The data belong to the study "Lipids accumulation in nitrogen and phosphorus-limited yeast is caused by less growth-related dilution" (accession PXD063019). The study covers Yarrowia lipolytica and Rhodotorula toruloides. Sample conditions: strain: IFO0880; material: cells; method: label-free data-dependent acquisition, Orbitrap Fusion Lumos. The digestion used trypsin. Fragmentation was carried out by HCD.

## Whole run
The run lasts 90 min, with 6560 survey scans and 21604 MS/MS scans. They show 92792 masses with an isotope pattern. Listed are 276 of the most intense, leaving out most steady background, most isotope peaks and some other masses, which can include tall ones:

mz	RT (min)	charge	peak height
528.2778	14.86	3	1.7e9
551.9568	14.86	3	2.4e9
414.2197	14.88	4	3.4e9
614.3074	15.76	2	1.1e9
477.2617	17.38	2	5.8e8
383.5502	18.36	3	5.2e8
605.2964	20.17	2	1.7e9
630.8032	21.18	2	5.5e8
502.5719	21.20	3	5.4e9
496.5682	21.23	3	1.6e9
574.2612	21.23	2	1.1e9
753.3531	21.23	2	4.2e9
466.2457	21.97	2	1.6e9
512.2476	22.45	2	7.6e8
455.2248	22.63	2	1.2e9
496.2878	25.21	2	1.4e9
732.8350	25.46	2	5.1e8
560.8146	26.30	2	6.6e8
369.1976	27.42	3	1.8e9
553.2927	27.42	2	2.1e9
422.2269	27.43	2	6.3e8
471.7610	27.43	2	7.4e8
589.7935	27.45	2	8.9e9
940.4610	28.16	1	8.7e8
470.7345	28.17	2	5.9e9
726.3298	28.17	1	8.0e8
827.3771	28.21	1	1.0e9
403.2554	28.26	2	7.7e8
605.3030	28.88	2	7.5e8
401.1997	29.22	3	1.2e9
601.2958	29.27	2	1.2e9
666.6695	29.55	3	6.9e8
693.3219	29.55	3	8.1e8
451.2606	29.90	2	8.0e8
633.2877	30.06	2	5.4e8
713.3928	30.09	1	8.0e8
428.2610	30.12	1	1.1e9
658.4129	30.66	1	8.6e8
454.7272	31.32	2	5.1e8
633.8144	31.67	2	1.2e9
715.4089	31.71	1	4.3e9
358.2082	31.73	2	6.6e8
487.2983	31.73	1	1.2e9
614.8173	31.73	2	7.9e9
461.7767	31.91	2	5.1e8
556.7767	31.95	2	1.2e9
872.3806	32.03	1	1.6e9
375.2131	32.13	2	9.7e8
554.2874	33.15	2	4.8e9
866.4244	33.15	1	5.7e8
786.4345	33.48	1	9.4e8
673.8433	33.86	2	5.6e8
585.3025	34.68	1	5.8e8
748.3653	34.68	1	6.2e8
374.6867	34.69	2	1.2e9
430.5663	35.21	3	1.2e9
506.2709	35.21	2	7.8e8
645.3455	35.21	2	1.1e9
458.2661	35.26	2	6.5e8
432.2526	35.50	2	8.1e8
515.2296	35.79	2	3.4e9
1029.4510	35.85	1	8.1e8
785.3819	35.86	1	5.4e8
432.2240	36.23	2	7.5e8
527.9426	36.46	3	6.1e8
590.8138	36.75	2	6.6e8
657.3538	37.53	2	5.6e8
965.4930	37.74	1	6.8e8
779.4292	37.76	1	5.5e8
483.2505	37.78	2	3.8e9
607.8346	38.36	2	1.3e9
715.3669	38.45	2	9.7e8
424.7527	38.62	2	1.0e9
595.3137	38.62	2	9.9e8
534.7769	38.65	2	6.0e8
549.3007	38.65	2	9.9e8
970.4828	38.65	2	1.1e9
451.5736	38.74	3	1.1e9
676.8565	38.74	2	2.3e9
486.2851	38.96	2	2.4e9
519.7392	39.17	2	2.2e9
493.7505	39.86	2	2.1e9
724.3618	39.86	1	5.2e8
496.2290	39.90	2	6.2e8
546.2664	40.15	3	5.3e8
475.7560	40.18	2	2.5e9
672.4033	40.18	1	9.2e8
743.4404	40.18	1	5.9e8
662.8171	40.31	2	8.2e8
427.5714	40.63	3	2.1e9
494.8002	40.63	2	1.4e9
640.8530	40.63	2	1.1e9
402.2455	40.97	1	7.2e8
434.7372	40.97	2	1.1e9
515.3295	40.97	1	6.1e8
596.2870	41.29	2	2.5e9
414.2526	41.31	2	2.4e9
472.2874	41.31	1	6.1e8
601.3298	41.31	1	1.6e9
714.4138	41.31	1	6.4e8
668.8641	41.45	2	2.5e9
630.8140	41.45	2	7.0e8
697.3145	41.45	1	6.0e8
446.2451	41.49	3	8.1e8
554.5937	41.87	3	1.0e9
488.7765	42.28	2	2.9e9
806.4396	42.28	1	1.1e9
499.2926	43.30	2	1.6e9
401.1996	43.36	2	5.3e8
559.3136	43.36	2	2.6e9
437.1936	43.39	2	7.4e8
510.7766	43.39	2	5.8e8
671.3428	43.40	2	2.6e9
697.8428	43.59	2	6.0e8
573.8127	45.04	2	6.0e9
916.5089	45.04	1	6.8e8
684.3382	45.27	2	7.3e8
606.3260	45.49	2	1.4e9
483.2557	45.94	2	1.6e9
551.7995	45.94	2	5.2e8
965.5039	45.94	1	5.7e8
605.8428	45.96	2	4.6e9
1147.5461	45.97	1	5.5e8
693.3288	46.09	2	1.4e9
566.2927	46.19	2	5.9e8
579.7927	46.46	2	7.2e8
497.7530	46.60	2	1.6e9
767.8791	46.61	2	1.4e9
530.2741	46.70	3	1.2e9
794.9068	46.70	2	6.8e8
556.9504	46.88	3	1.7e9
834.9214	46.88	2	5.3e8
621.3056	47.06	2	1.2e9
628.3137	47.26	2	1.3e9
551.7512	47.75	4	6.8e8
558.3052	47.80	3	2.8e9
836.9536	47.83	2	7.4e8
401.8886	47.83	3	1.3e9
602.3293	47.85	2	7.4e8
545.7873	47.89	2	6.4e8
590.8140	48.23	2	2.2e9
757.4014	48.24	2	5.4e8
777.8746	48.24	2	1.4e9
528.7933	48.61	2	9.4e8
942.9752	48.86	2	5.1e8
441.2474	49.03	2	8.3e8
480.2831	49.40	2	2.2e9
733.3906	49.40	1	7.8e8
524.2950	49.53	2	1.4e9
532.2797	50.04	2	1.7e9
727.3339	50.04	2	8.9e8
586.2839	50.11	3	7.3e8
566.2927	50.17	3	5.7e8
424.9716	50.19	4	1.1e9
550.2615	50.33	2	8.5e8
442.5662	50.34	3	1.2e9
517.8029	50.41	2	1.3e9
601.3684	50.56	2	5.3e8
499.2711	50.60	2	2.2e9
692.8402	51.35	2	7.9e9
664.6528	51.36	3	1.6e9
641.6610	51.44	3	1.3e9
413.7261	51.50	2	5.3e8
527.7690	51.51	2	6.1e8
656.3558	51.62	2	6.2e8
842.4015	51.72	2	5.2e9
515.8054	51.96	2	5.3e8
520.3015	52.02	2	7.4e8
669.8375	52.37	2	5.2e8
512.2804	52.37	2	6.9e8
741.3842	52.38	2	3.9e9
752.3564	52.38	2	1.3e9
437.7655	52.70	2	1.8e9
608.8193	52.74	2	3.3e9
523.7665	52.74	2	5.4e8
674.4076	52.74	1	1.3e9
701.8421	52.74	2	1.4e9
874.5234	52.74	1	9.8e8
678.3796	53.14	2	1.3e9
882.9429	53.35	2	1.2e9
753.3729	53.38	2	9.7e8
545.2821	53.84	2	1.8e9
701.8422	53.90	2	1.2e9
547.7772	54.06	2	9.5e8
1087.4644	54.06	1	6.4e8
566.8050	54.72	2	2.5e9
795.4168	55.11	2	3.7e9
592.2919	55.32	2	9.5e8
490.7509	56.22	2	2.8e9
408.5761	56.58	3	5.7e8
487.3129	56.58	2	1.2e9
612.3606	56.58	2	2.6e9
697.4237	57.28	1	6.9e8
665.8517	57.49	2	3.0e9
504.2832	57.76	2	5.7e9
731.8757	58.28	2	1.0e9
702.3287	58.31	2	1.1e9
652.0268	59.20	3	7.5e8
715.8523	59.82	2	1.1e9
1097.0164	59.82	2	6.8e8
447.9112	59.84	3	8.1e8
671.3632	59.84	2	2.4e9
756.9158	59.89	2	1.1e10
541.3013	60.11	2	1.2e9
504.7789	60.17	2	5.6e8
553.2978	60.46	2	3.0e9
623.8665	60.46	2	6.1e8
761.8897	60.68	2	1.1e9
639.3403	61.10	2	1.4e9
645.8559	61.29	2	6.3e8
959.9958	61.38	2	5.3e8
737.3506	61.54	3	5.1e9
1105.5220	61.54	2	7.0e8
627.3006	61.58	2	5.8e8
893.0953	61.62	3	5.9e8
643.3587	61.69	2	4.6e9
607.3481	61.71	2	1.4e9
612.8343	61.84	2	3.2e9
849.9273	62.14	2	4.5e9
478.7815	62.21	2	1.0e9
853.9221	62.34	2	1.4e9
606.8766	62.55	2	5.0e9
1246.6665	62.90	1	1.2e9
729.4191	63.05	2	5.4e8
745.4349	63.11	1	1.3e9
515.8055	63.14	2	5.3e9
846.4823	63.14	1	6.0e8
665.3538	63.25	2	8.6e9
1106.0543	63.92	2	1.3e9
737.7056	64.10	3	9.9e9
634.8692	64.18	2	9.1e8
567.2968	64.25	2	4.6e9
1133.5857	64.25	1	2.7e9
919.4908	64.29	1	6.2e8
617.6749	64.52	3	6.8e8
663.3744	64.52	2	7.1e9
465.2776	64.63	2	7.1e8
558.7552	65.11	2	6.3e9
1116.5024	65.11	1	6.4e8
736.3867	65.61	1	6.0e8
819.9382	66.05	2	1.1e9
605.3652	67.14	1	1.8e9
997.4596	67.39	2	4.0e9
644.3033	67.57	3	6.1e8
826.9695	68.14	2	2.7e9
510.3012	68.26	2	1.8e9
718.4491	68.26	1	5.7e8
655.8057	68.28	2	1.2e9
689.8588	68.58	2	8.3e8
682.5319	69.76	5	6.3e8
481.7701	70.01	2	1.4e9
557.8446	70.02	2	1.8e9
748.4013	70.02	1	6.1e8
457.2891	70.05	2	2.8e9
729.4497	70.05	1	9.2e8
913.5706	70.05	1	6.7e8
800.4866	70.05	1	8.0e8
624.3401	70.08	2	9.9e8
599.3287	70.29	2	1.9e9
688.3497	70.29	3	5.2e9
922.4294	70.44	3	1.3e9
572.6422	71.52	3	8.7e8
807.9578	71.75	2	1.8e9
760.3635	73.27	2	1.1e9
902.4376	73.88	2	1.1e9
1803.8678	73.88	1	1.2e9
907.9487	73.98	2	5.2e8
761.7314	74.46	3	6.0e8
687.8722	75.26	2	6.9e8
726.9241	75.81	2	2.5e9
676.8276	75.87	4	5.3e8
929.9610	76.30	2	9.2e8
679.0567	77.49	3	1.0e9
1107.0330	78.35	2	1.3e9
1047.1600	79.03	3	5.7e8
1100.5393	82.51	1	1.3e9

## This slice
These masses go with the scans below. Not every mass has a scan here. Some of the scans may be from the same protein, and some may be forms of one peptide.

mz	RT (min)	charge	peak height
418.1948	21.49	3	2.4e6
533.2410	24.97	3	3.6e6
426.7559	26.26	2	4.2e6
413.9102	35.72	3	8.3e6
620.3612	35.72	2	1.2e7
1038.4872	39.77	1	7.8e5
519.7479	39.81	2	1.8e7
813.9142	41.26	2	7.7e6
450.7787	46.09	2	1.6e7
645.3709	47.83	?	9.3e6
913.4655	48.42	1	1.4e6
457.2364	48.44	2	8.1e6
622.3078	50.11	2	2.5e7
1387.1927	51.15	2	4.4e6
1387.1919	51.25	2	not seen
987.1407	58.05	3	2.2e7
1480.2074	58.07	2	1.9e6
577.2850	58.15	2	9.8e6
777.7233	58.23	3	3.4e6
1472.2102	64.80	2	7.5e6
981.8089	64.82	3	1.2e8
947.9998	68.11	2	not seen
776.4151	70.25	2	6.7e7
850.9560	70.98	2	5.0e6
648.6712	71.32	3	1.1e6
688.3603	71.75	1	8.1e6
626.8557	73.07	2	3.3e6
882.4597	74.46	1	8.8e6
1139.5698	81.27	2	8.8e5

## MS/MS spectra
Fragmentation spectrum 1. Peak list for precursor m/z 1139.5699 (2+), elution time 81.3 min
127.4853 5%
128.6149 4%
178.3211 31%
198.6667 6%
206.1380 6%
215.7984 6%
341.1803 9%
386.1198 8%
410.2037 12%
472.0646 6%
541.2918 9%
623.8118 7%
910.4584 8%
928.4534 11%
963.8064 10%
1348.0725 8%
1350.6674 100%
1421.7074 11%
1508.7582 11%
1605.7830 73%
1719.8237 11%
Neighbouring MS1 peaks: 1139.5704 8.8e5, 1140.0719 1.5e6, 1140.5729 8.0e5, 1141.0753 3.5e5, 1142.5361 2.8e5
Annotation:
341.1803  b4-H2O
410.2037  internal PSAPG
541.2918  b6-H2O
910.4584  b10-H2O
1350.6674  y13
1421.7074  y14
1508.7582  y15
1605.7830  y16
1719.8237  y17
First choice: ASSISLNPSAPGSATFLASSYLH
Match confidence: low, 45%
Could also be: ASSISINPSAPGSATFLASSYLH (very low, 10%)
Mass alone cannot separate the I and L versions.
From: Elongation factor Ts, mitochondrial (FGENESH: predicted gene_17.84, A0A0K3CS77), if the peptide is right

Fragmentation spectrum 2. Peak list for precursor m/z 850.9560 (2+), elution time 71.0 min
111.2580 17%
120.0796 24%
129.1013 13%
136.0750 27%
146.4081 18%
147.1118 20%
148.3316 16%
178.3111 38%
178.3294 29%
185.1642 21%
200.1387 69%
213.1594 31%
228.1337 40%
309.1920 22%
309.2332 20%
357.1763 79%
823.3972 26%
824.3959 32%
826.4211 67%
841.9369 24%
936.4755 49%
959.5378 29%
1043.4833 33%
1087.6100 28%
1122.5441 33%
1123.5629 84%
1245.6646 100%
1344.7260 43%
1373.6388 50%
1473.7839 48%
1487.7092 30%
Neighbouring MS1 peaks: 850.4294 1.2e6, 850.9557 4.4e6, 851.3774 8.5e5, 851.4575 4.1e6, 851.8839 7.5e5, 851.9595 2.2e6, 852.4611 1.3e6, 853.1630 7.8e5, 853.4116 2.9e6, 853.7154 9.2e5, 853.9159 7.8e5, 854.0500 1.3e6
Annotation: none
First choice: unassigned

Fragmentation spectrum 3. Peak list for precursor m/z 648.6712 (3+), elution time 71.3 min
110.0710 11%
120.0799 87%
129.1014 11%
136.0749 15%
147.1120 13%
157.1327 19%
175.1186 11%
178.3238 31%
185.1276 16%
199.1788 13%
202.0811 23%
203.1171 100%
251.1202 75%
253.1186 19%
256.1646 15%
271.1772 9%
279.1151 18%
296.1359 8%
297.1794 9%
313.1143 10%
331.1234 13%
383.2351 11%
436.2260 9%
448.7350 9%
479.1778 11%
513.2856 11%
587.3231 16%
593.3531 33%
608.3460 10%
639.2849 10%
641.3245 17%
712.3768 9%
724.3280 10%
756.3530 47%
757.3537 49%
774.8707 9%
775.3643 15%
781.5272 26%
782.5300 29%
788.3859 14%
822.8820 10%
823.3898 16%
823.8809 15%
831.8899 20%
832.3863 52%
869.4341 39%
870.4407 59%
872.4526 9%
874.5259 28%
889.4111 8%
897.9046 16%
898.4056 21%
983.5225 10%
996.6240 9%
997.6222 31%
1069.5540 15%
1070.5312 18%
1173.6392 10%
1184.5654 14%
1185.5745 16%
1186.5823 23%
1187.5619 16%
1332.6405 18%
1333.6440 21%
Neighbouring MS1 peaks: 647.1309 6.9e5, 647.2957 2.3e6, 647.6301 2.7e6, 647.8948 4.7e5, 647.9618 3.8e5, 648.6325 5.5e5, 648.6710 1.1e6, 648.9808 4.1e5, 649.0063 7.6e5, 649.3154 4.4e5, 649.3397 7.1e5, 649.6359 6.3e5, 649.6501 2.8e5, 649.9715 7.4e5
Annotation:
110.0710  immonium H
157.1327  a2
175.1186  y1
185.1276  b2
256.1646  b3
297.1794  y5(2+)
587.3231  y11(2+)
593.3531  y5
788.3859  y14(2+)
874.5259  y8
1173.6392  y11
1333.6440  b13-H2O
First choice: ALALC(nem)SSPSDPALPALHR
Match confidence: high, 85%
From: a variant or close relative of Rab escort protein (Rt10032_c01g0597, A0A511K8C8)

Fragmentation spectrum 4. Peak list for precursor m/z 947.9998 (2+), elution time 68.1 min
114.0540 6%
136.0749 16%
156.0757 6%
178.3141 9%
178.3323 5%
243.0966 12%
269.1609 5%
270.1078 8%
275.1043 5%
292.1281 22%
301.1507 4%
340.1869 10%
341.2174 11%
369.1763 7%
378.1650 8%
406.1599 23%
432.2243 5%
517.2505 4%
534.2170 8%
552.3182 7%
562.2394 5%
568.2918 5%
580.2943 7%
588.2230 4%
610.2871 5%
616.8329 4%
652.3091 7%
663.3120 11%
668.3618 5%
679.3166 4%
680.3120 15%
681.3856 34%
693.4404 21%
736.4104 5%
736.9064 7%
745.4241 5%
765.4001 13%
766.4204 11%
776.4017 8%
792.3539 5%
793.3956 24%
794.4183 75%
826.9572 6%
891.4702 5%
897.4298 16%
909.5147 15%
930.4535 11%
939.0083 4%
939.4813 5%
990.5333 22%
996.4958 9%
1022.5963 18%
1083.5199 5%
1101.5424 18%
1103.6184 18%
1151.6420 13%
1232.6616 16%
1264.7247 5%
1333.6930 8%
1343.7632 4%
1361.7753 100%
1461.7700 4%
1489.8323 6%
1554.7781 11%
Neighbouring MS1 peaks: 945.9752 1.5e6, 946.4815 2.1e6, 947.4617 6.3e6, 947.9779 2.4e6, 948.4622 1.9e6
Annotation:
114.0540  b1
136.0749  immonium Y
243.0966  b2
292.1281  internal YQ
340.1869  internal PLE
341.2174  y3
378.1650  a3
406.1599  b3
534.2170  b4
681.3856  y12(2+)
693.4404  y6
736.4104  y13-H2O(2+)
736.9064  y13-NH3(2+)
745.4241  y13(2+)
826.9572  y14(2+)
891.4702  y15(2+)
909.5147  y8
939.4813  precursor-NH3(2+)
1022.5963  y9
1151.6420  y10
1264.7247  y11
1343.7632  y12-H2O
1361.7753  y12
1489.8323  y13
1554.7781  b13
First choice: (ac)-AEYQPLEIDTPVRPPK
Match confidence: very high, 99%
From: Proteophosphoglycan ppg4 (AAT19DRAFT_13944, A0A2T0AAA7)

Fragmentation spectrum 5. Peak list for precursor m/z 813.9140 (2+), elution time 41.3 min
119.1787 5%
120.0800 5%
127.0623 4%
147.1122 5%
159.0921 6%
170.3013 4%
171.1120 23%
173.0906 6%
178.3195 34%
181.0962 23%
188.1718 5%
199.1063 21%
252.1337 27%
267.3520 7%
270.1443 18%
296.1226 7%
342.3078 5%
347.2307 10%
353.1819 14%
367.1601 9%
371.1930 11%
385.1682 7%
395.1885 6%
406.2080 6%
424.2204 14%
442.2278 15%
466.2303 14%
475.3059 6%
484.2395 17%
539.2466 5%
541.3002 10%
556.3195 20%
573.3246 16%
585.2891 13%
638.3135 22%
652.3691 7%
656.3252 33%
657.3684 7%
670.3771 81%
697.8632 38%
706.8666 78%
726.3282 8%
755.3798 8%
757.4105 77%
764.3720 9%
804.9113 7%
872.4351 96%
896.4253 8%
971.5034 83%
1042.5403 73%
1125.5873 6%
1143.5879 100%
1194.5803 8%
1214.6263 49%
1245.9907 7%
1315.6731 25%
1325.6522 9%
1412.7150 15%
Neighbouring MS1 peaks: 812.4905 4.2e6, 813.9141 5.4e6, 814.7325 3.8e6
Annotation:
147.1122  y1
171.1120  internal AV
173.0906  internal TA
181.0962  internal PT-H2O
199.1063  internal PT
252.1337  internal PTA-H2O
270.1443  internal PTA
347.2307  y3
371.1930  internal PTAT
385.1682  internal DPTA
395.1885  b4-H2O
442.2278  internal PTATA
466.2303  b5-H2O
484.2395  b5
541.3002  internal PTATAV
573.3246  y5
585.2891  b6
638.3135  b7-H2O
652.3691  y6-H2O
656.3252  b7
670.3771  y6
697.8632  y14-H2O(2+)
706.8666  y14(2+)
757.4105  y7
804.9113  precursor-H2O(2+)
872.4351  y8
971.5034  y9
1042.5403  y10
1125.5873  y11-H2O
1143.5879  y11
1214.6263  y12
1315.6731  y13
1412.7150  y14
First choice: VDPTATAVDSPPETVK
Match confidence: very high, 99%
From: Elongation factor Ts, mitochondrial (FGENESH: predicted gene_17.84, A0A0K3CS77)

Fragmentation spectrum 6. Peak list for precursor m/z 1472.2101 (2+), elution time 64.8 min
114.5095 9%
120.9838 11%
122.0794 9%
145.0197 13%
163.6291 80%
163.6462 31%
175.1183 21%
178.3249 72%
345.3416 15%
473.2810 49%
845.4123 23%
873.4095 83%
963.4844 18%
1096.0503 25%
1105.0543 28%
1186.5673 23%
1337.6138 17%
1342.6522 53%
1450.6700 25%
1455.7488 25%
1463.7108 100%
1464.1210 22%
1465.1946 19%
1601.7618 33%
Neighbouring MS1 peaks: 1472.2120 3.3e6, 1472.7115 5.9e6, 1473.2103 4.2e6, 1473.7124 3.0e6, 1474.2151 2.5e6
Annotation:
175.1183  y1
473.2810  y4
845.4123  a8
873.4095  b8
1342.6522  y13
1455.7488  y14
1463.7108  precursor-NH3(2+)
1601.7618  b16
First choice: GVVSTEYHPAGTASMLPESEGGVVDNALR
Match confidence: low, 60%
From: GMC oxidoreductase (FGENESH: predicted gene_17.90, A0A0K3CVN5), if the peptide is right

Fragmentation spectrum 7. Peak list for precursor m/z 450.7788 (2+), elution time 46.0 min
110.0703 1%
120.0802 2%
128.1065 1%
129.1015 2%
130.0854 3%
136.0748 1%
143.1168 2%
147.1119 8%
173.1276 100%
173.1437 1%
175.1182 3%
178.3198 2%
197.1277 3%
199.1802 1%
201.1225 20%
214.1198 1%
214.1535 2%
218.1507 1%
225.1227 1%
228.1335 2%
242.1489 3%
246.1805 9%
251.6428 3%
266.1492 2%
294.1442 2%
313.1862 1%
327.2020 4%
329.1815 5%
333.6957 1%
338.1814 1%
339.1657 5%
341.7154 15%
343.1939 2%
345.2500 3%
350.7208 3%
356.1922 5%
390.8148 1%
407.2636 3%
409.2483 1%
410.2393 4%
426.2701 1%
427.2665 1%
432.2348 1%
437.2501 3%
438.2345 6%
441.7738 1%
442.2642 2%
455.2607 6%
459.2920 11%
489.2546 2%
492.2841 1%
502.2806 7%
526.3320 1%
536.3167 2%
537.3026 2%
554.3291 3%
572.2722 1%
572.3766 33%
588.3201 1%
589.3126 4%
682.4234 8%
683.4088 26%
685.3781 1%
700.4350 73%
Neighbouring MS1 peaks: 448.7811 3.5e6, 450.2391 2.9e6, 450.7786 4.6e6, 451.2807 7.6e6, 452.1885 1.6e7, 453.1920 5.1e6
Annotation:
129.1015  y1-H2O
130.0854  y1-NH3
147.1119  y1
173.1276  a2
201.1225  b2
214.1198  internal NV
214.1535  internal LQ-CO
228.1335  internal IN
242.1489  internal LQ
246.1805  y2
313.1862  internal NVV
327.2020  internal INV
329.1815  b3
345.2500  y3
350.7208  y6(2+)
356.1922  internal QIN
407.2636  y7(2+)
426.2701  internal INVV
441.7738  precursor-H2O(2+)
442.2642  b4
455.2607  internal QINV
459.2920  y4
572.3766  y5
683.4088  y6-NH3
700.4350  y6
First choice: SLQINVVK
Match confidence: very high, 99%
From: GMC oxidoreductase (FGENESH: predicted gene_17.90, A0A0K3CVN5)

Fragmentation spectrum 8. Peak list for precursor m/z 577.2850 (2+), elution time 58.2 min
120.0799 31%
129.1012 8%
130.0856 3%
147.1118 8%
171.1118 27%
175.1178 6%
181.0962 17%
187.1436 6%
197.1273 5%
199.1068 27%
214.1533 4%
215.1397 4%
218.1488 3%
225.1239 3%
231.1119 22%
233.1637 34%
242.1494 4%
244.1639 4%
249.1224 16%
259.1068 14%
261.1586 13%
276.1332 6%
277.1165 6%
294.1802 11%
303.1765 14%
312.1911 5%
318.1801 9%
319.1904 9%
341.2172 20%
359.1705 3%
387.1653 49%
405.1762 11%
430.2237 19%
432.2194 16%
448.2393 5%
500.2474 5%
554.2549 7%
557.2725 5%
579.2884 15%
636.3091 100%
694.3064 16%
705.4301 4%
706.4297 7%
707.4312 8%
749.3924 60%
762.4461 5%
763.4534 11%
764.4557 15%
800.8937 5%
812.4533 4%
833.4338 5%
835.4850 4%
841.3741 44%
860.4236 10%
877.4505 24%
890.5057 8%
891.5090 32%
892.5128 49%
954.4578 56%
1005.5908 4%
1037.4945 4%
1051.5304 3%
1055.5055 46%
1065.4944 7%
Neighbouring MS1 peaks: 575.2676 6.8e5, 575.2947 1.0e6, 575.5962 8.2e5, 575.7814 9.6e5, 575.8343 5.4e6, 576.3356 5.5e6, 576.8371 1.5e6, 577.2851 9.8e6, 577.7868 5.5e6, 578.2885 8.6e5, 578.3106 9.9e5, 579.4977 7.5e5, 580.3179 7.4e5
Annotation:
120.0799  immonium F
175.1178  y1
249.1224  a2
259.1068  b2-H2O
277.1165  b2
303.1765  y2
387.1653  b3-H2O
405.1762  b3
430.2237  y7-H2O(2+)
432.2194  y3
500.2474  b4-H2O
557.2725  b5-H2O
579.2884  y4
636.3091  y5
749.3924  y6
860.4236  y7-NH3
877.4505  y7
First choice: EFQLGFEQR
Match confidence: very high, 99%
From: histidine kinase (FGENESH: predicted gene_5.592, A0A0K3CJ16)
Probably co-isolated: FLGAGPPGLPPK (2+), giving y1 147.1118, y2 244.1639, b2 261.1586, b3 318.1801, y3 341.2172, y7 705.4301, y8 762.4461, y10 890.5057

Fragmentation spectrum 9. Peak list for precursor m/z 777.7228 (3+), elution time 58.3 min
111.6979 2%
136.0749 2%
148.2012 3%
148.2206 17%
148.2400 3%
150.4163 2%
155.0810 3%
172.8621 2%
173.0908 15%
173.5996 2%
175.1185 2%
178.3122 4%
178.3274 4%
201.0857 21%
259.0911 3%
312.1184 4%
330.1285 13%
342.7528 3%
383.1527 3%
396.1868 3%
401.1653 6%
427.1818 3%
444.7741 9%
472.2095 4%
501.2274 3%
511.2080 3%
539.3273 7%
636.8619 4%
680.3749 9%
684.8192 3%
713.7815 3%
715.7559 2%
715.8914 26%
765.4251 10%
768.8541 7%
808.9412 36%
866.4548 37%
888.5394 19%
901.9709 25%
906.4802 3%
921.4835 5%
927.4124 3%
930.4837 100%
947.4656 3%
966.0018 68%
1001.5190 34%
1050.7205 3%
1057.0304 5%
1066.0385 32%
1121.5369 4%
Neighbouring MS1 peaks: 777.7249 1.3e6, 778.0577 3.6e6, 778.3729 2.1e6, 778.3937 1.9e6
Annotation:
136.0749  immonium Y
173.0908  a2
175.1185  y1
201.0857  b2
259.0911  internal EE
312.1184  b3-H2O
330.1285  b3
383.1527  b4-H2O
401.1653  b4
444.7741  y7(2+)
472.2095  b5
511.2080  b6-H2O
636.8619  y11(2+)
680.3749  y12(2+)
715.8914  y13(2+)
765.4251  y14(2+)
808.9412  y15(2+)
866.4548  y16(2+)
888.5394  y7
901.9709  y17(2+)
921.4835  y18-H2O(2+)
930.4837  y18(2+)
966.0018  y19(2+)
1001.5190  y20(2+)
1057.0304  y21-H2O(2+)
1066.0385  y21(2+)
First choice: AEEAAGADSVASTPADYPALLRR
Match confidence: very high, 99%
From: RNA helicase (FGENESH: predicted gene_15.40, A0A0K3CPJ3)

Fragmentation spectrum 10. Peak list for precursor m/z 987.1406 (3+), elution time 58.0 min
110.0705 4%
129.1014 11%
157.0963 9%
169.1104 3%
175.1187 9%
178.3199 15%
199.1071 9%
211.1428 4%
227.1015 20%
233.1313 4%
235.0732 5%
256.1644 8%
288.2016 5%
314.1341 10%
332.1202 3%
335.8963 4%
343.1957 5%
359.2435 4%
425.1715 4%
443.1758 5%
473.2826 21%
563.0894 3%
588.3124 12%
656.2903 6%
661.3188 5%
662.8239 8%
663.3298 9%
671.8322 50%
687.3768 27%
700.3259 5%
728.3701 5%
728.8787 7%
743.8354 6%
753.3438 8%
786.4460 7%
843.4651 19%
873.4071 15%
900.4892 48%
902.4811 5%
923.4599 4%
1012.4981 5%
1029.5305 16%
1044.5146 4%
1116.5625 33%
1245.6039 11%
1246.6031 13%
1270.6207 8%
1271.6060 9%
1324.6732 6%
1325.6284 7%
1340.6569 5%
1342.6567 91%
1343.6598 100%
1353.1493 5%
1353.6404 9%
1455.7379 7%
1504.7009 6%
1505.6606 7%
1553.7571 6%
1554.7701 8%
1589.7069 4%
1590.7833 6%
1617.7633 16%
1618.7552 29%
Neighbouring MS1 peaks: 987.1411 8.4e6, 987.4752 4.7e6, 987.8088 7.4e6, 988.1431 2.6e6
Annotation:
110.0705  immonium H
129.1014  a2
157.0963  b2
175.1187  y1
199.1071  internal PE-CO
211.1428  internal LP
227.1015  internal PE
235.0732  internal SM(ox)
256.1644  b3
288.2016  y2
314.1341  internal PES
343.1957  b4
359.2435  y3
443.1758  internal PESE
473.2826  y4
588.3124  y5
662.8239  y13-H2O(2+)
663.3298  y13-H2O(2+) iso1
671.8322  y13(2+)
687.3768  y6
728.3701  y14(2+)
743.8354  b15-H2O(2+)
786.4460  y7
843.4651  y8
873.4071  b8
900.4892  y9
1012.4981  y10-NH3
1029.5305  y10
1116.5625  y11
1245.6039  y12
1246.6031  y12 iso1
1325.6284  y13-NH3
1342.6567  y13
1343.6598  y13 iso1
1455.7379  y14
1553.7571  b16-CH4SO
1554.7701  b16-CH4SO iso1
1617.7633  b16
1618.7552  b16 iso1
First choice: GVVSTEYHPAGTASM(ox)LPESEGGVVDNALR
Match confidence: very high, 99%
From: GMC oxidoreductase (FGENESH: predicted gene_17.90, A0A0K3CVN5)

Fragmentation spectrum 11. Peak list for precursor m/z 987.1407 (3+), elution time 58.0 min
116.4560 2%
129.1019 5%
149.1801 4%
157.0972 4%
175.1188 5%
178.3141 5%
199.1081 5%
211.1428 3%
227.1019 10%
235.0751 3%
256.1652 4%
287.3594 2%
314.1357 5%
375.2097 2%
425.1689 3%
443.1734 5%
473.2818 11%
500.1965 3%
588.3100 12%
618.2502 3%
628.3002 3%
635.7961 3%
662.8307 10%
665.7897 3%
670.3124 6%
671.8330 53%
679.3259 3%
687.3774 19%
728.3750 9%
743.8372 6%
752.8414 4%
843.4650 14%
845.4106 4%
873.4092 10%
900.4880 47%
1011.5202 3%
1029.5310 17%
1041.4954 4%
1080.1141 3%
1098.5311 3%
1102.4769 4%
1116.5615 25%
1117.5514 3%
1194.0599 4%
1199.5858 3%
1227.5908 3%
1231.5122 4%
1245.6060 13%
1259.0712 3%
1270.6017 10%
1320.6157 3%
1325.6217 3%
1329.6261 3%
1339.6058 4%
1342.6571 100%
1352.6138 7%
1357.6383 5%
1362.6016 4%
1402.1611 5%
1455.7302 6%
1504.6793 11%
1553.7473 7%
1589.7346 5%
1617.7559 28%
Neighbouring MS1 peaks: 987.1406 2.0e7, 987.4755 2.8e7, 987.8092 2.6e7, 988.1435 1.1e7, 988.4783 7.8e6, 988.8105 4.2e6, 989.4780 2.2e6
Same precursor as scan 10 and at about the same time. Shared peaks include scan 10's y9, y10, y11, y12, y13, y13(2+), y14 and y14(2+).
Annotation:
129.1019  a2
157.0972  b2
175.1188  y1
199.1081  internal PE-CO
211.1428  internal LP
227.1019  internal PE
235.0751  internal SM(ox)
256.1652  b3
314.1357  internal PES
443.1734  internal PESE
473.2818  y4
500.1965  internal PESEG
588.3100  y5
662.8307  y13-H2O(2+)
670.3124  b14-H2O(2+)
671.8330  y13(2+)
679.3259  b14(2+)
687.3774  y6
728.3750  y14(2+)
743.8372  b15-H2O(2+)
752.8414  b15(2+)
843.4650  y8
845.4106  y16(2+)
873.4092  b8
900.4880  y9
1011.5202  y10-H2O
1029.5310  y10
1041.4954  b10
1116.5615  y11
1194.0599  y23(2+)
1227.5908  y12-H2O
1245.6060  y12
1270.6017  b13
1325.6217  y13-NH3
1342.6571  y13
1357.6383  b14
1402.1611  y27(2+)
1455.7302  y14
1504.6793  b15
1553.7473  b16-CH4SO
1617.7559  b16
First choice: GVVSTEYHPAGTASM(ox)LPESEGGVVDNALR
Match confidence: very high, 99%
From: GMC oxidoreductase (FGENESH: predicted gene_17.90, A0A0K3CVN5)

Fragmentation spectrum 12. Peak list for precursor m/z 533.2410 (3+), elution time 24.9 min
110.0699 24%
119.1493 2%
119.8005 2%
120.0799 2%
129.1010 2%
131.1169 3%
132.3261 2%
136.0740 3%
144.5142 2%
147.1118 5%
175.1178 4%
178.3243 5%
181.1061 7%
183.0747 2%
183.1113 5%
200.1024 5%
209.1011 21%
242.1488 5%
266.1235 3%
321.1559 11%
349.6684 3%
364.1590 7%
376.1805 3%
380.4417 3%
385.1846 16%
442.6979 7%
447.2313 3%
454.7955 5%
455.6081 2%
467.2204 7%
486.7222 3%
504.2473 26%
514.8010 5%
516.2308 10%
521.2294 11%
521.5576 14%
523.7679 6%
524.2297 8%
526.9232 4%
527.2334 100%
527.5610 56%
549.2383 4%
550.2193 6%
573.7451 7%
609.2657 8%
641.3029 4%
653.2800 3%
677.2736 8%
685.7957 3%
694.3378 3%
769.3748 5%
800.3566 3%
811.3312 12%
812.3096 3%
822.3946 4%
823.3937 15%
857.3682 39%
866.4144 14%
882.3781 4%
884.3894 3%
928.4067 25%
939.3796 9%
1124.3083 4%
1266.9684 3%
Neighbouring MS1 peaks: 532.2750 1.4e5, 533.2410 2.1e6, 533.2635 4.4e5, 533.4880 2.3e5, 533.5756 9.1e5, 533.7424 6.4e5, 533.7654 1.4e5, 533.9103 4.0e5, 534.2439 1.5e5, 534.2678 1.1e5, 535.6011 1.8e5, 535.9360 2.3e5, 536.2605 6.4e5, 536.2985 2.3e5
Annotation: none
First choice: unknown

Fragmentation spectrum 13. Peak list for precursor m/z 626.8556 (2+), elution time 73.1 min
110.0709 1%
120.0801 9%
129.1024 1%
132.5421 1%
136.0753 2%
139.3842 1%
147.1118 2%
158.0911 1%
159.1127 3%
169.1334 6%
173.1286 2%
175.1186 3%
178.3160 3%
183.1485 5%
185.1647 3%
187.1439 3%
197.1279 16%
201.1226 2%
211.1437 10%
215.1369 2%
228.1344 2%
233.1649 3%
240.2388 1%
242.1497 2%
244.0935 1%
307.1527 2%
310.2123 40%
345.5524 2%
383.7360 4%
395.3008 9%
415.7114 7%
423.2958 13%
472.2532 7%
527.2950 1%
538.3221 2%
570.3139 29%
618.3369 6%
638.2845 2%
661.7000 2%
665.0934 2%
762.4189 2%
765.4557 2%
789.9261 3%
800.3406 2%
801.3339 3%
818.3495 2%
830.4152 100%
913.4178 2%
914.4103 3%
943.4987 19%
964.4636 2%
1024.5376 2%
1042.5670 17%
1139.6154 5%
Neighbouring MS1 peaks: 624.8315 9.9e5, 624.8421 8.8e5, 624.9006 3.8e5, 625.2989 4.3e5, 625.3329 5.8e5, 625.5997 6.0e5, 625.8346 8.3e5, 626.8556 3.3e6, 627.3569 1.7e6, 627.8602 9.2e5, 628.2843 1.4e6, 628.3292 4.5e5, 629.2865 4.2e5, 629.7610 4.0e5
Annotation:
158.0911  y1-NH3
169.1334  internal PV-CO
175.1186  y1
183.1485  a2
197.1279  internal PV
211.1437  b2
310.2123  b3
395.3008  a4
415.7114  y7(2+)
423.2958  b4
472.2532  y8(2+)
570.3139  y10(2+)
618.3369  y5
830.4152  y7
943.4987  y8
1042.5670  y9
1139.6154  y10
First choice: IPVIPDSVWAR
Match confidence: very high, 99%
From: Proteophosphoglycan ppg4 (AAT19DRAFT_13944, A0A2T0AAA7)

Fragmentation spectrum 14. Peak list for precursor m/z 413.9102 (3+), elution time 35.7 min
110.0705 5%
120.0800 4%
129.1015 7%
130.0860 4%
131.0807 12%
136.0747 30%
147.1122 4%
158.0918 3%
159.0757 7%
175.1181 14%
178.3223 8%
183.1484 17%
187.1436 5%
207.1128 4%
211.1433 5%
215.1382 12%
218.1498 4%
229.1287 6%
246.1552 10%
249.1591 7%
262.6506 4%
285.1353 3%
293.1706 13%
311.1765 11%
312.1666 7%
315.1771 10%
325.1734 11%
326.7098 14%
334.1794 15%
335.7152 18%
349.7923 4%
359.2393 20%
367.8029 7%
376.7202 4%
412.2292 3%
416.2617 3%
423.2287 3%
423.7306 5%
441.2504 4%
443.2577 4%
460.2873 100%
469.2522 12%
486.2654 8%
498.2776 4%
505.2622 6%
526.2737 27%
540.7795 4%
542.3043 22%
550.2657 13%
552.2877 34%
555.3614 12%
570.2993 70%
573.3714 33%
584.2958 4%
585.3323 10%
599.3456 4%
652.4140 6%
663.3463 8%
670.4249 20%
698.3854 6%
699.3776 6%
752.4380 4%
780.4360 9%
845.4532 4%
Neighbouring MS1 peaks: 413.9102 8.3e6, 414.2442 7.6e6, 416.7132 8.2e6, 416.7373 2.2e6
Annotation:
131.0807  a2
158.0918  b3(2+)
159.0757  b2
175.1181  y1
183.1484  internal PL-CO
187.1436  internal LT-CO
211.1433  internal PL
215.1382  internal LT
229.1287  y2-NH3
246.1552  y2
315.1771  b3
325.1734  b7-H2O(2+)
326.7098  y6-H2O(2+)
334.1794  b7(2+)
335.7152  y6(2+)
359.2393  y3
412.2292  b4
443.2577  y4-NH3
460.2873  y4
469.2522  b5
542.3043  a6
552.2877  b6-H2O
555.3614  y5-H2O
570.2993  b6
573.3714  y5
652.4140  y6-H2O
670.4249  y6
752.4380  a8
780.4360  b8
First choice: SARPGTPLTLAR
Match confidence: very high, 99%
From: Elongation factor Ts, mitochondrial (FGENESH: predicted gene_17.84, A0A0K3CS77)

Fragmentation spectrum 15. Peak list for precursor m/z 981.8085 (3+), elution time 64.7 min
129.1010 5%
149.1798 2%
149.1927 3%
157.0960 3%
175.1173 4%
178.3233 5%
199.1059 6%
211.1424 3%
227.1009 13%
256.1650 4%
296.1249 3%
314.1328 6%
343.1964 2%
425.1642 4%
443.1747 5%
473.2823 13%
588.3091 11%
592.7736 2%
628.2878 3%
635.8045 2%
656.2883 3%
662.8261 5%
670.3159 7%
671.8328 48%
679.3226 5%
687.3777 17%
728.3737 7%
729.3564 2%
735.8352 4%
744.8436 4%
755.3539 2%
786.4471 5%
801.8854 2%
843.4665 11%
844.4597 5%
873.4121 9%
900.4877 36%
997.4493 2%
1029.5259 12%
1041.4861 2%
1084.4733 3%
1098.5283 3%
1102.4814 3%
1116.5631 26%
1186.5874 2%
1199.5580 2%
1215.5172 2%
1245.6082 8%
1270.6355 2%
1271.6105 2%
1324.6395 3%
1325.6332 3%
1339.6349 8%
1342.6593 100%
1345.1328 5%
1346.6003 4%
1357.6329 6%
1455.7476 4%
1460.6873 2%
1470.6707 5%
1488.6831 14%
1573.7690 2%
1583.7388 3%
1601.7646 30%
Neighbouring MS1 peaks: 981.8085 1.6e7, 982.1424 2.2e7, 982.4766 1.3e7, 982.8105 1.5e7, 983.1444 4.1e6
Relative to scan 10, this peptide measures about 16.00 Da lighter. Shared peaks include that scan's y9, y10, y11, y12, y13, y13(2+), y14 and y14(2+). Moved by the same mass: that scan's b16 to 1601.7646.
Annotation:
129.1010  a2
157.0960  b2
175.1173  y1
199.1059  internal PE-CO
211.1424  internal LP
227.1009  internal PE
256.1650  b3
296.1249  internal PES-H2O
314.1328  internal PES
343.1964  b4
443.1747  internal PESE
473.2823  y4
588.3091  y5
635.8045  b13(2+)
662.8261  y13-H2O(2+)
670.3159  b14-H2O(2+)
671.8328  y13(2+)
679.3226  b14(2+)
687.3777  y6
728.3737  y14(2+)
735.8352  b15-H2O(2+)
744.8436  b15(2+)
786.4471  y7
843.4665  y8
873.4121  b8
900.4877  y9
1029.5259  y10
1041.4861  b10
1098.5283  b11
1116.5631  y11
1199.5580  b12
1245.6082  y12
1324.6395  y13-H2O
1325.6332  y13-NH3
1339.6349  b14-H2O
1342.6593  y13
1357.6329  b14
1455.7476  y14
1460.6873  a15
1470.6707  b15-H2O
1488.6831  b15
1573.7690  a16
1583.7388  b16-H2O
1601.7646  b16
First choice: GVVSTEYHPAGTASMLPESEGGVVDNALR
Match confidence: very high, 99%
From: GMC oxidoreductase (FGENESH: predicted gene_17.90, A0A0K3CVN5)

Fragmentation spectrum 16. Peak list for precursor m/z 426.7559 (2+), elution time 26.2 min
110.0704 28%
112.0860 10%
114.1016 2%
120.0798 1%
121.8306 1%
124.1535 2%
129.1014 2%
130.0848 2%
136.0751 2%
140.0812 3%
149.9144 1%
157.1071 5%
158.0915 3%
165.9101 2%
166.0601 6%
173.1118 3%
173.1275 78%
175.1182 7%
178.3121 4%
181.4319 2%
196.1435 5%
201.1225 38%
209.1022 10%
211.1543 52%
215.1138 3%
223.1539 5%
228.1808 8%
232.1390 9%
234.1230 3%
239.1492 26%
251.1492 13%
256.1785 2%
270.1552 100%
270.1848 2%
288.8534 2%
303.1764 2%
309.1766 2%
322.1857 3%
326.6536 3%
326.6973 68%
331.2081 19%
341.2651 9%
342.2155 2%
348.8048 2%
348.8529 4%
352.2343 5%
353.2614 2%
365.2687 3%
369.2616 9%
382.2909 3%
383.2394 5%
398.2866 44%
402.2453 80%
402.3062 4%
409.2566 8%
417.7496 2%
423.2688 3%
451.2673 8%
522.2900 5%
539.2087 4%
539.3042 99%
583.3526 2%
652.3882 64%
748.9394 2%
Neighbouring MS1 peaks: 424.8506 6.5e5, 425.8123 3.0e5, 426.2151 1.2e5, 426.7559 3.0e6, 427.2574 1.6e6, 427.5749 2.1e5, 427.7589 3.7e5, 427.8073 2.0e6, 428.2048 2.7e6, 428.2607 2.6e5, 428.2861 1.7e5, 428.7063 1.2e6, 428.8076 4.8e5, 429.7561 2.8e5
Annotation:
110.0704  immonium H
112.0860  immonium R-NH3
157.1071  y1-H2O
158.0915  y1-NH3
173.1275  a2
175.1182  y1
201.1225  b2
209.1022  internal HA
215.1138  y2-NH3
223.1539  internal IH-CO
232.1390  y2
251.1492  internal IH
270.1552  y5(2+)
322.1857  internal IHA
326.6973  y6(2+)
331.2081  y3
383.2394  y7(2+)
402.2453  y4
417.7496  precursor-H2O(2+)
423.2688  a4
451.2673  b4
539.3042  y5
652.3882  y6
First choice: SIIHAVGR
Match confidence: very high, 99%
From: Rab escort protein (Rt10032_c01g0597, A0A511K8C8)

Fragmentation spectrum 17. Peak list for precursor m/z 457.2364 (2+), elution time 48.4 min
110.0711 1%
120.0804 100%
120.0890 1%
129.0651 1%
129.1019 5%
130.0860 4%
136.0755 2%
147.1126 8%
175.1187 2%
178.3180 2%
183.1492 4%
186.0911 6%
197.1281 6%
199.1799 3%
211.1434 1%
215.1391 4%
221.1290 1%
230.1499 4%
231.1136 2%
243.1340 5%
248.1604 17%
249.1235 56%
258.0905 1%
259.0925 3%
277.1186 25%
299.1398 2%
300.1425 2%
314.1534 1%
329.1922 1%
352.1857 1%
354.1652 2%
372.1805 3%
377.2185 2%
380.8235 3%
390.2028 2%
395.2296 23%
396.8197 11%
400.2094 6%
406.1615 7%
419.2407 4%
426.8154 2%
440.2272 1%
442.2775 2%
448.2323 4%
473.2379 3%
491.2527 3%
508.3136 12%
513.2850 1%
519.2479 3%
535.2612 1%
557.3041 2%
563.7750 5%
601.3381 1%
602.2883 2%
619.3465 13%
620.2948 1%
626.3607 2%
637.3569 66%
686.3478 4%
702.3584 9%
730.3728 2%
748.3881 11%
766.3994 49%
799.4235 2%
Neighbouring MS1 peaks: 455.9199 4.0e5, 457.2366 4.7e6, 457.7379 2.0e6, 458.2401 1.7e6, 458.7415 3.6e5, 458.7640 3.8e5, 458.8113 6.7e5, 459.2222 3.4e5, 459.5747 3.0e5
Annotation:
120.0804  immonium F
129.1019  y1-H2O
130.0860  y1-NH3
147.1126  y1
215.1391  internal EI-CO
230.1499  y2-H2O
243.1340  internal EI
248.1604  y2
249.1235  a2
259.0925  internal EE
277.1186  b2
377.2185  y3-H2O
390.2028  internal EIF
395.2296  y3
406.1615  b3
448.2323  precursor-H2O(2+)
491.2527  a4
508.3136  y4
519.2479  b4
619.3465  y5-H2O
637.3569  y5
748.3881  y6-H2O
766.3994  y6
First choice: FEEIFTK
Match confidence: very high, 99%
From: BY PROTMAP: gi|472582824|gb|EMS20495.1| protein of caleosin family [Rhodosporidium toruloides NP11] gi|647402081|emb|CDR48389.1| RHTO0S17e02586g1_1 [Rhodosporidium toruloides] (FGENESH: predicted gene_13.45, A0A0K3CL38)

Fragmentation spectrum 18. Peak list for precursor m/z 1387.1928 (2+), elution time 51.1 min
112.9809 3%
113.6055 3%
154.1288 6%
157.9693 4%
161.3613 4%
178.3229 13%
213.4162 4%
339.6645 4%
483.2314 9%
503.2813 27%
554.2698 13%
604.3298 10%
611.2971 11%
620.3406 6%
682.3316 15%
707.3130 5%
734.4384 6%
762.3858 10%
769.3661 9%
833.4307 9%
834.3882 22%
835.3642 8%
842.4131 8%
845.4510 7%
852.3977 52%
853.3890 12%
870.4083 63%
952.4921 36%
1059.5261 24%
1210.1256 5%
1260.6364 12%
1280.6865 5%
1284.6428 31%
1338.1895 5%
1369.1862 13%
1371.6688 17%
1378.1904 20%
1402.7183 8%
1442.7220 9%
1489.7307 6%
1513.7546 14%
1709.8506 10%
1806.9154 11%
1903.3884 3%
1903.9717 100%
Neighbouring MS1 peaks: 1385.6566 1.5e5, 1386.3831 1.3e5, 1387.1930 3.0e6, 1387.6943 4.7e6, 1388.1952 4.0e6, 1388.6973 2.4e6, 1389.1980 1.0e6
Annotation:
483.2314  internal PWAQ
503.2813  y5
554.2698  b5
604.3298  y6
682.3316  b6
762.3858  y8
769.3661  b7
833.4307  y9
842.4131  a8
852.3977  b8-H2O
853.3890  b8-NH3
870.4083  b8
952.4921  y20(2+)
1059.5261  y11
1210.1256  y25(2+)
1260.6364  b12
1284.6428  y13
1371.6688  y14
1378.1904  precursor-H2O(2+)
1402.7183  b14
1442.7220  y15
1489.7307  b15
1513.7546  y16
1709.8506  y18
1806.9154  y19
1903.9717  y20
First choice: APWAQQSTPPPVAASPQPEASATPSATK
Match confidence: very high, 98%
From: FGENESH: predicted gene_10.166 protein (FGENESH: predicted gene_10.166, A0A0K3CKJ8)

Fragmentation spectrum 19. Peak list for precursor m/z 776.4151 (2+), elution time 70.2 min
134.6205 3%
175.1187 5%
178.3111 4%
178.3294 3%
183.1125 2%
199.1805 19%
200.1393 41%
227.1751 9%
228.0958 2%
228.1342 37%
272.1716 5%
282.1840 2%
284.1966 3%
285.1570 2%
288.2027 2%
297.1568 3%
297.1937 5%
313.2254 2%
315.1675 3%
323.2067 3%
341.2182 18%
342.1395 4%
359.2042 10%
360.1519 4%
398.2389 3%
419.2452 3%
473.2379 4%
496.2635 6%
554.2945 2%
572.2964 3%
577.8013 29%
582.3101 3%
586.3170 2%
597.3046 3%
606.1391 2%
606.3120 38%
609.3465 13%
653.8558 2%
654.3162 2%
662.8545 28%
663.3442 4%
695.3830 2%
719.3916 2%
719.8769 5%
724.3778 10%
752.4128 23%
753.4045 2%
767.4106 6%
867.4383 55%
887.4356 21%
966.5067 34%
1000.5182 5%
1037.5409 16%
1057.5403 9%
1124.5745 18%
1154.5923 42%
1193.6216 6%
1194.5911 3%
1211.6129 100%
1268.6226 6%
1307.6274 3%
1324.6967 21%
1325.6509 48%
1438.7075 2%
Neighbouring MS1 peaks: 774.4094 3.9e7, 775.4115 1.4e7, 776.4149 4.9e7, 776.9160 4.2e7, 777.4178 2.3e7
Annotation:
175.1187  y1
199.1805  a2
227.1751  b2
228.1342  internal LGG
284.1966  b3
288.2027  y2
313.2254  a4
315.1675  internal LGGS
323.2067  b4-H2O
341.2182  b4
419.2452  y3
582.3101  y4
586.3170  b7
597.3046  y11-H2O(2+)
606.3120  y11(2+)
654.3162  y13-H2O(2+)
695.3830  y5
719.8769  y14(2+)
752.4128  y6
767.4106  precursor-H2O(2+)
867.4383  y7
966.5067  y8
1037.5409  y9
1124.5745  y10
1194.5911  y11-NH3
1211.6129  y11
1268.6226  y12
1307.6274  y13-H2O
1325.6509  y13
First choice: ILGGSSAVN(deam)GLYMIR
Match confidence: very high, 99%
From: GMC oxidoreductase (FGENESH: predicted gene_17.90, A0A0K3CVN5)

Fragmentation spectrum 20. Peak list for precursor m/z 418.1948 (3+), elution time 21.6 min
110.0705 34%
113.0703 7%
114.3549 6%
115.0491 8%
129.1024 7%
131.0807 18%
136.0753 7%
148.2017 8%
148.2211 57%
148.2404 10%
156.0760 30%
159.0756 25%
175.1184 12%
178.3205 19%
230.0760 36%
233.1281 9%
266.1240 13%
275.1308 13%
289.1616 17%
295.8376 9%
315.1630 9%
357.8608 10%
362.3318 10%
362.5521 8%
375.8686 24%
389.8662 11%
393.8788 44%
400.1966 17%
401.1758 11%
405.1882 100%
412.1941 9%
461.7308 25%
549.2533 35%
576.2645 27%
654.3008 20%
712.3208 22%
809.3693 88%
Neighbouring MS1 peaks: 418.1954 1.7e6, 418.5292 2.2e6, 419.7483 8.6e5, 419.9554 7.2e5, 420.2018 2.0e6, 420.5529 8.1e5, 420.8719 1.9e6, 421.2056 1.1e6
Annotation:
110.0705  immonium H
115.0491  internal GG
131.0807  a2
136.0753  immonium Y
156.0760  y1
159.0756  b2
230.0760  internal GGD
266.1240  y2-H2O
275.1308  y4(2+)
405.1882  y6(2+)
412.1941  y3
461.7308  y7(2+)
549.2533  y4
576.2645  y10(2+)
654.3008  internal PYHQQ
712.3208  y5
809.3693  y6
First choice: TGGDLPYHQQH
Match confidence: very high, 99%
From: FGENESH: predicted gene_10.166 protein (FGENESH: predicted gene_10.166, A0A0K3CKJ8)

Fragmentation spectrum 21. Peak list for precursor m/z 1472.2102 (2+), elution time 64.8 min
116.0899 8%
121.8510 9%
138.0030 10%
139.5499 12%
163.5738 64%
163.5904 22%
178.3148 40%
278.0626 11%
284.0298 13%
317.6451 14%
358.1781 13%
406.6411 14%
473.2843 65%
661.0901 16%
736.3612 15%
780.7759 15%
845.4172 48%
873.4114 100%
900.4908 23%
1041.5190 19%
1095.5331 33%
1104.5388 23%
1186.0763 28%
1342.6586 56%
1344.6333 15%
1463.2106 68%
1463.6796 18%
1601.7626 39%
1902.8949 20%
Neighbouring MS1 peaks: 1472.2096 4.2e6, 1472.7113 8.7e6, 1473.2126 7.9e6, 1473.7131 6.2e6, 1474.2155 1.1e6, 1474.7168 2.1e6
The same neutral mass as scan 15, at another charge and at about the same time. The peaks in common include that scan's b8, b16, y4, y9 and y13.
Annotation:
473.2843  y4
845.4172  a8
873.4114  b8
900.4908  y9
1095.5331  y22-H2O(2+)
1104.5388  y22(2+)
1186.0763  y23(2+)
1342.6586  y13
1344.6333  y26(2+)
1463.2106  precursor-H2O(2+)
1601.7626  b16
First choice: GVVSTEYHPAGTASMLPESEGGVVDNALR
Match confidence: high, 90%
From: GMC oxidoreductase (FGENESH: predicted gene_17.90, A0A0K3CVN5)

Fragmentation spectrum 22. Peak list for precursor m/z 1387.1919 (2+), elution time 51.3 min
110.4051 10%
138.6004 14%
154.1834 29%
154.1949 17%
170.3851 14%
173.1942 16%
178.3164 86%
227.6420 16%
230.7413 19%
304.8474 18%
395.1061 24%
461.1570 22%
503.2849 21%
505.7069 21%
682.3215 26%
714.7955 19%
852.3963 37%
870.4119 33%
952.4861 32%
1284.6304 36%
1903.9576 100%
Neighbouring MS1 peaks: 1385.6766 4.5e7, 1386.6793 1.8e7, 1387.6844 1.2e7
Same precursor as scan 18 and at about the same time. The peaks in common include that scan's b6, b8, y5, y13, y20 and y20(2+).
Annotation:
503.2849  y5
682.3215  b6
852.3963  b8-H2O
870.4119  b8
952.4861  y20(2+)
1284.6304  y13
1903.9576  y20
First choice: APWAQQSTPPPVAASPQPEASATPSATK
Match confidence: low, 60%
From: FGENESH: predicted gene_10.166 protein (FGENESH: predicted gene_10.166, A0A0K3CKJ8), if the peptide is right

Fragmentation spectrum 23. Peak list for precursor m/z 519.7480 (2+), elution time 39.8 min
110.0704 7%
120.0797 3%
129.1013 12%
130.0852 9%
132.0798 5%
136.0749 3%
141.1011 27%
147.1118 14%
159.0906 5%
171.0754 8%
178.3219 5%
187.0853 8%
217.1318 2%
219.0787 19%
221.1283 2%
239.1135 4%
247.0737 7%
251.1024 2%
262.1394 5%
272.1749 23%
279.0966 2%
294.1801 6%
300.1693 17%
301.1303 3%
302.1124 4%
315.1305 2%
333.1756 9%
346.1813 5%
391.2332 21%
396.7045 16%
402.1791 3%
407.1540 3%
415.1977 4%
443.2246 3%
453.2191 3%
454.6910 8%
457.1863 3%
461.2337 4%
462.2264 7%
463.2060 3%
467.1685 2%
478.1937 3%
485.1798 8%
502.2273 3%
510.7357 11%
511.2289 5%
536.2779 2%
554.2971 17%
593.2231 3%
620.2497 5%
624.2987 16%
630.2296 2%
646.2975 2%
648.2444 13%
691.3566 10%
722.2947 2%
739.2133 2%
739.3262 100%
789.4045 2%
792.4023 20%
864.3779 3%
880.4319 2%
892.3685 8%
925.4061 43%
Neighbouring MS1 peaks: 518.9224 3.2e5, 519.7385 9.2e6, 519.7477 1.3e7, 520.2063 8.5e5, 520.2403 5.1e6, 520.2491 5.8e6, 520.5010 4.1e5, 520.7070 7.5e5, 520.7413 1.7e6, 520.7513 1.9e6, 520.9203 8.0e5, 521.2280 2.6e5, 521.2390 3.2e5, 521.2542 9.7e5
Annotation:
129.1013  y1-H2O
130.0852  y1-NH3
136.0749  immonium Y
147.1118  y1
159.0906  immonium W
251.1024  internal DY-CO
262.1394  y2
272.1749  a2
279.0966  internal DY
300.1693  b2
302.1124  internal WD
315.1305  internal QAD
333.1756  y3
407.1540  internal DYQ
415.1977  b3
443.2246  y4-H2O
454.6910  y7-NH3(2+)
461.2337  y4
463.2060  y7(2+)
478.1937  internal DYQA
510.7357  precursor-H2O(2+)
511.2289  precursor-NH3(2+)
624.2987  y5
722.2947  y6-NH3
739.3262  y6
925.4061  y7
First choice: LWDYQADK
Match confidence: very high, 99%
From: RHTO0S04e09956g1_1 (RHTO0S_04e09956g, A0A061ARL7)
Probably co-isolated: DMTHYPFK (2+), giving b2 247.0737, y2 294.1801, y3 391.2332, b4 485.1798, y4 554.2971, b5 648.2444, y5 691.3566, y6 792.4023, b7 892.3685

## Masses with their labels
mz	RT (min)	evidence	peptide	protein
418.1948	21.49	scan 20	TGGDLPYHQQH	FGENESH: predicted gene_10.166 protein (A0A0K3CKJ8)
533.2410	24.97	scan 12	not assigned	-
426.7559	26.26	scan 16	SIIHAVGR	Rab escort protein (A0A511K8C8)
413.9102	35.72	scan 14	SARPGTPLTLAR	Elongation factor Ts, mitochondrial (A0A0K3CS77)
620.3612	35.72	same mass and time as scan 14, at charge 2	SARPGTPLTLAR	Elongation factor Ts, mitochondrial (A0A0K3CS77)
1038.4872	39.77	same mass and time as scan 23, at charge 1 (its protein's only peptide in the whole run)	LWDYQADK	RHTO0S04e09956g1_1 (A0A061ARL7) (rests on one peptide)
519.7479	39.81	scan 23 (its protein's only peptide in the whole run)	LWDYQADK	RHTO0S04e09956g1_1 (A0A061ARL7) (rests on one peptide)
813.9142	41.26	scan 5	VDPTATAVDSPPETVK	Elongation factor Ts, mitochondrial (A0A0K3CS77)
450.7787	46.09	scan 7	SLQINVVK	GMC oxidoreductase (A0A0K3CVN5)
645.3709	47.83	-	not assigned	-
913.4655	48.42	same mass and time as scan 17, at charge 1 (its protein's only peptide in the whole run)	FEEIFTK	BY PROTMAP: gi|472582824|gb|EMS20495.1| protein of caleosin family [Rhodosporidium toruloides NP11] gi|647402081|emb|CDR48389.1| RHTO0S17e02586g1_1 [Rhodosporidium toruloides] (A0A0K3CL38) (rests on one peptide)
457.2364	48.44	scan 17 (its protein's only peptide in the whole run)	FEEIFTK	BY PROTMAP: gi|472582824|gb|EMS20495.1| protein of caleosin family [Rhodosporidium toruloides NP11] gi|647402081|emb|CDR48389.1| RHTO0S17e02586g1_1 [Rhodosporidium toruloides] (A0A0K3CL38) (rests on one peptide)
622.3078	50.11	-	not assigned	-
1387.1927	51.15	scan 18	APWAQQSTPPPVAASPQPEASATPSATK	FGENESH: predicted gene_10.166 protein (A0A0K3CKJ8)
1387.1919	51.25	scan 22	APWAQQSTPPPVAASPQPEASATPSATK (uncertain)	FGENESH: predicted gene_10.166 protein (A0A0K3CKJ8), if the peptide is right
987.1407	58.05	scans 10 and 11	GVVSTEYHPAGTASM(ox)LPESEGGVVDNALR	GMC oxidoreductase (A0A0K3CVN5)
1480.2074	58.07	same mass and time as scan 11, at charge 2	GVVSTEYHPAGTASM(ox)LPESEGGVVDNALR	GMC oxidoreductase (A0A0K3CVN5)
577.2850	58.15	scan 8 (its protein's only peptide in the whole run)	EFQLGFEQR	histidine kinase (A0A0K3CJ16) (rests on one peptide)
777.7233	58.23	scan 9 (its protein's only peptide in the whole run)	AEEAAGADSVASTPADYPALLRR	RNA helicase (A0A0K3CPJ3) (rests on one peptide)
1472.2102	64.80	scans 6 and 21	GVVSTEYHPAGTASMLPESEGGVVDNALR	GMC oxidoreductase (A0A0K3CVN5)
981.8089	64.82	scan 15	GVVSTEYHPAGTASMLPESEGGVVDNALR	GMC oxidoreductase (A0A0K3CVN5)
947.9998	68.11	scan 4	(ac)-AEYQPLEIDTPVRPPK	Proteophosphoglycan ppg4 (A0A2T0AAA7)
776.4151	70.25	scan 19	ILGGSSAVN(deam)GLYMIR	GMC oxidoreductase (A0A0K3CVN5)
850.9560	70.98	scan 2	not assigned	-
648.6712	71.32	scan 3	ALALC(nem)SSPSDPALPALHR	a variant or close relative of Rab escort protein (A0A511K8C8)
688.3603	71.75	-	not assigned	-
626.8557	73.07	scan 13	IPVIPDSVWAR	Proteophosphoglycan ppg4 (A0A2T0AAA7)
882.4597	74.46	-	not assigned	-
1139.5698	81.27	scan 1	ASSISLNPSAPGSATFLASSYLH (only a guess)	Elongation factor Ts, mitochondrial (A0A0K3CS77), if the peptide is right

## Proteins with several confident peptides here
- Scans 3 and 16: 2 peptides of Rab escort protein (Rt10032_c01g0597, A0A511K8C8) or of its close relatives.
- Scans 4 and 13: 2 peptides of Proteophosphoglycan ppg4 (AAT19DRAFT_13944, A0A2T0AAA7). These scans cover residues 2-17 and 138-148 of its 598 residues.
- Scans 5 and 14: 2 peptides of Elongation factor Ts, mitochondrial (FGENESH: predicted gene_17.84, A0A0K3CS77). These scans cover residues 53-64 and 185-200 of its 645 residues. Scan 1 may belong here too.
- Scans 7, 10, 11, 15, 19 and 21: 3 peptides of GMC oxidoreductase (FGENESH: predicted gene_17.90, A0A0K3CVN5). These scans cover residues 136-150, 344-351 and 576-604 of its 715 residues. Scan 6 may belong here too.
- Scans 18 and 20: 2 peptides of FGENESH: predicted gene_10.166 protein (FGENESH: predicted gene_10.166, A0A0K3CKJ8). These scans cover residues 592-602 and 921-948 of its 1371 residues. Scan 22 may belong here too.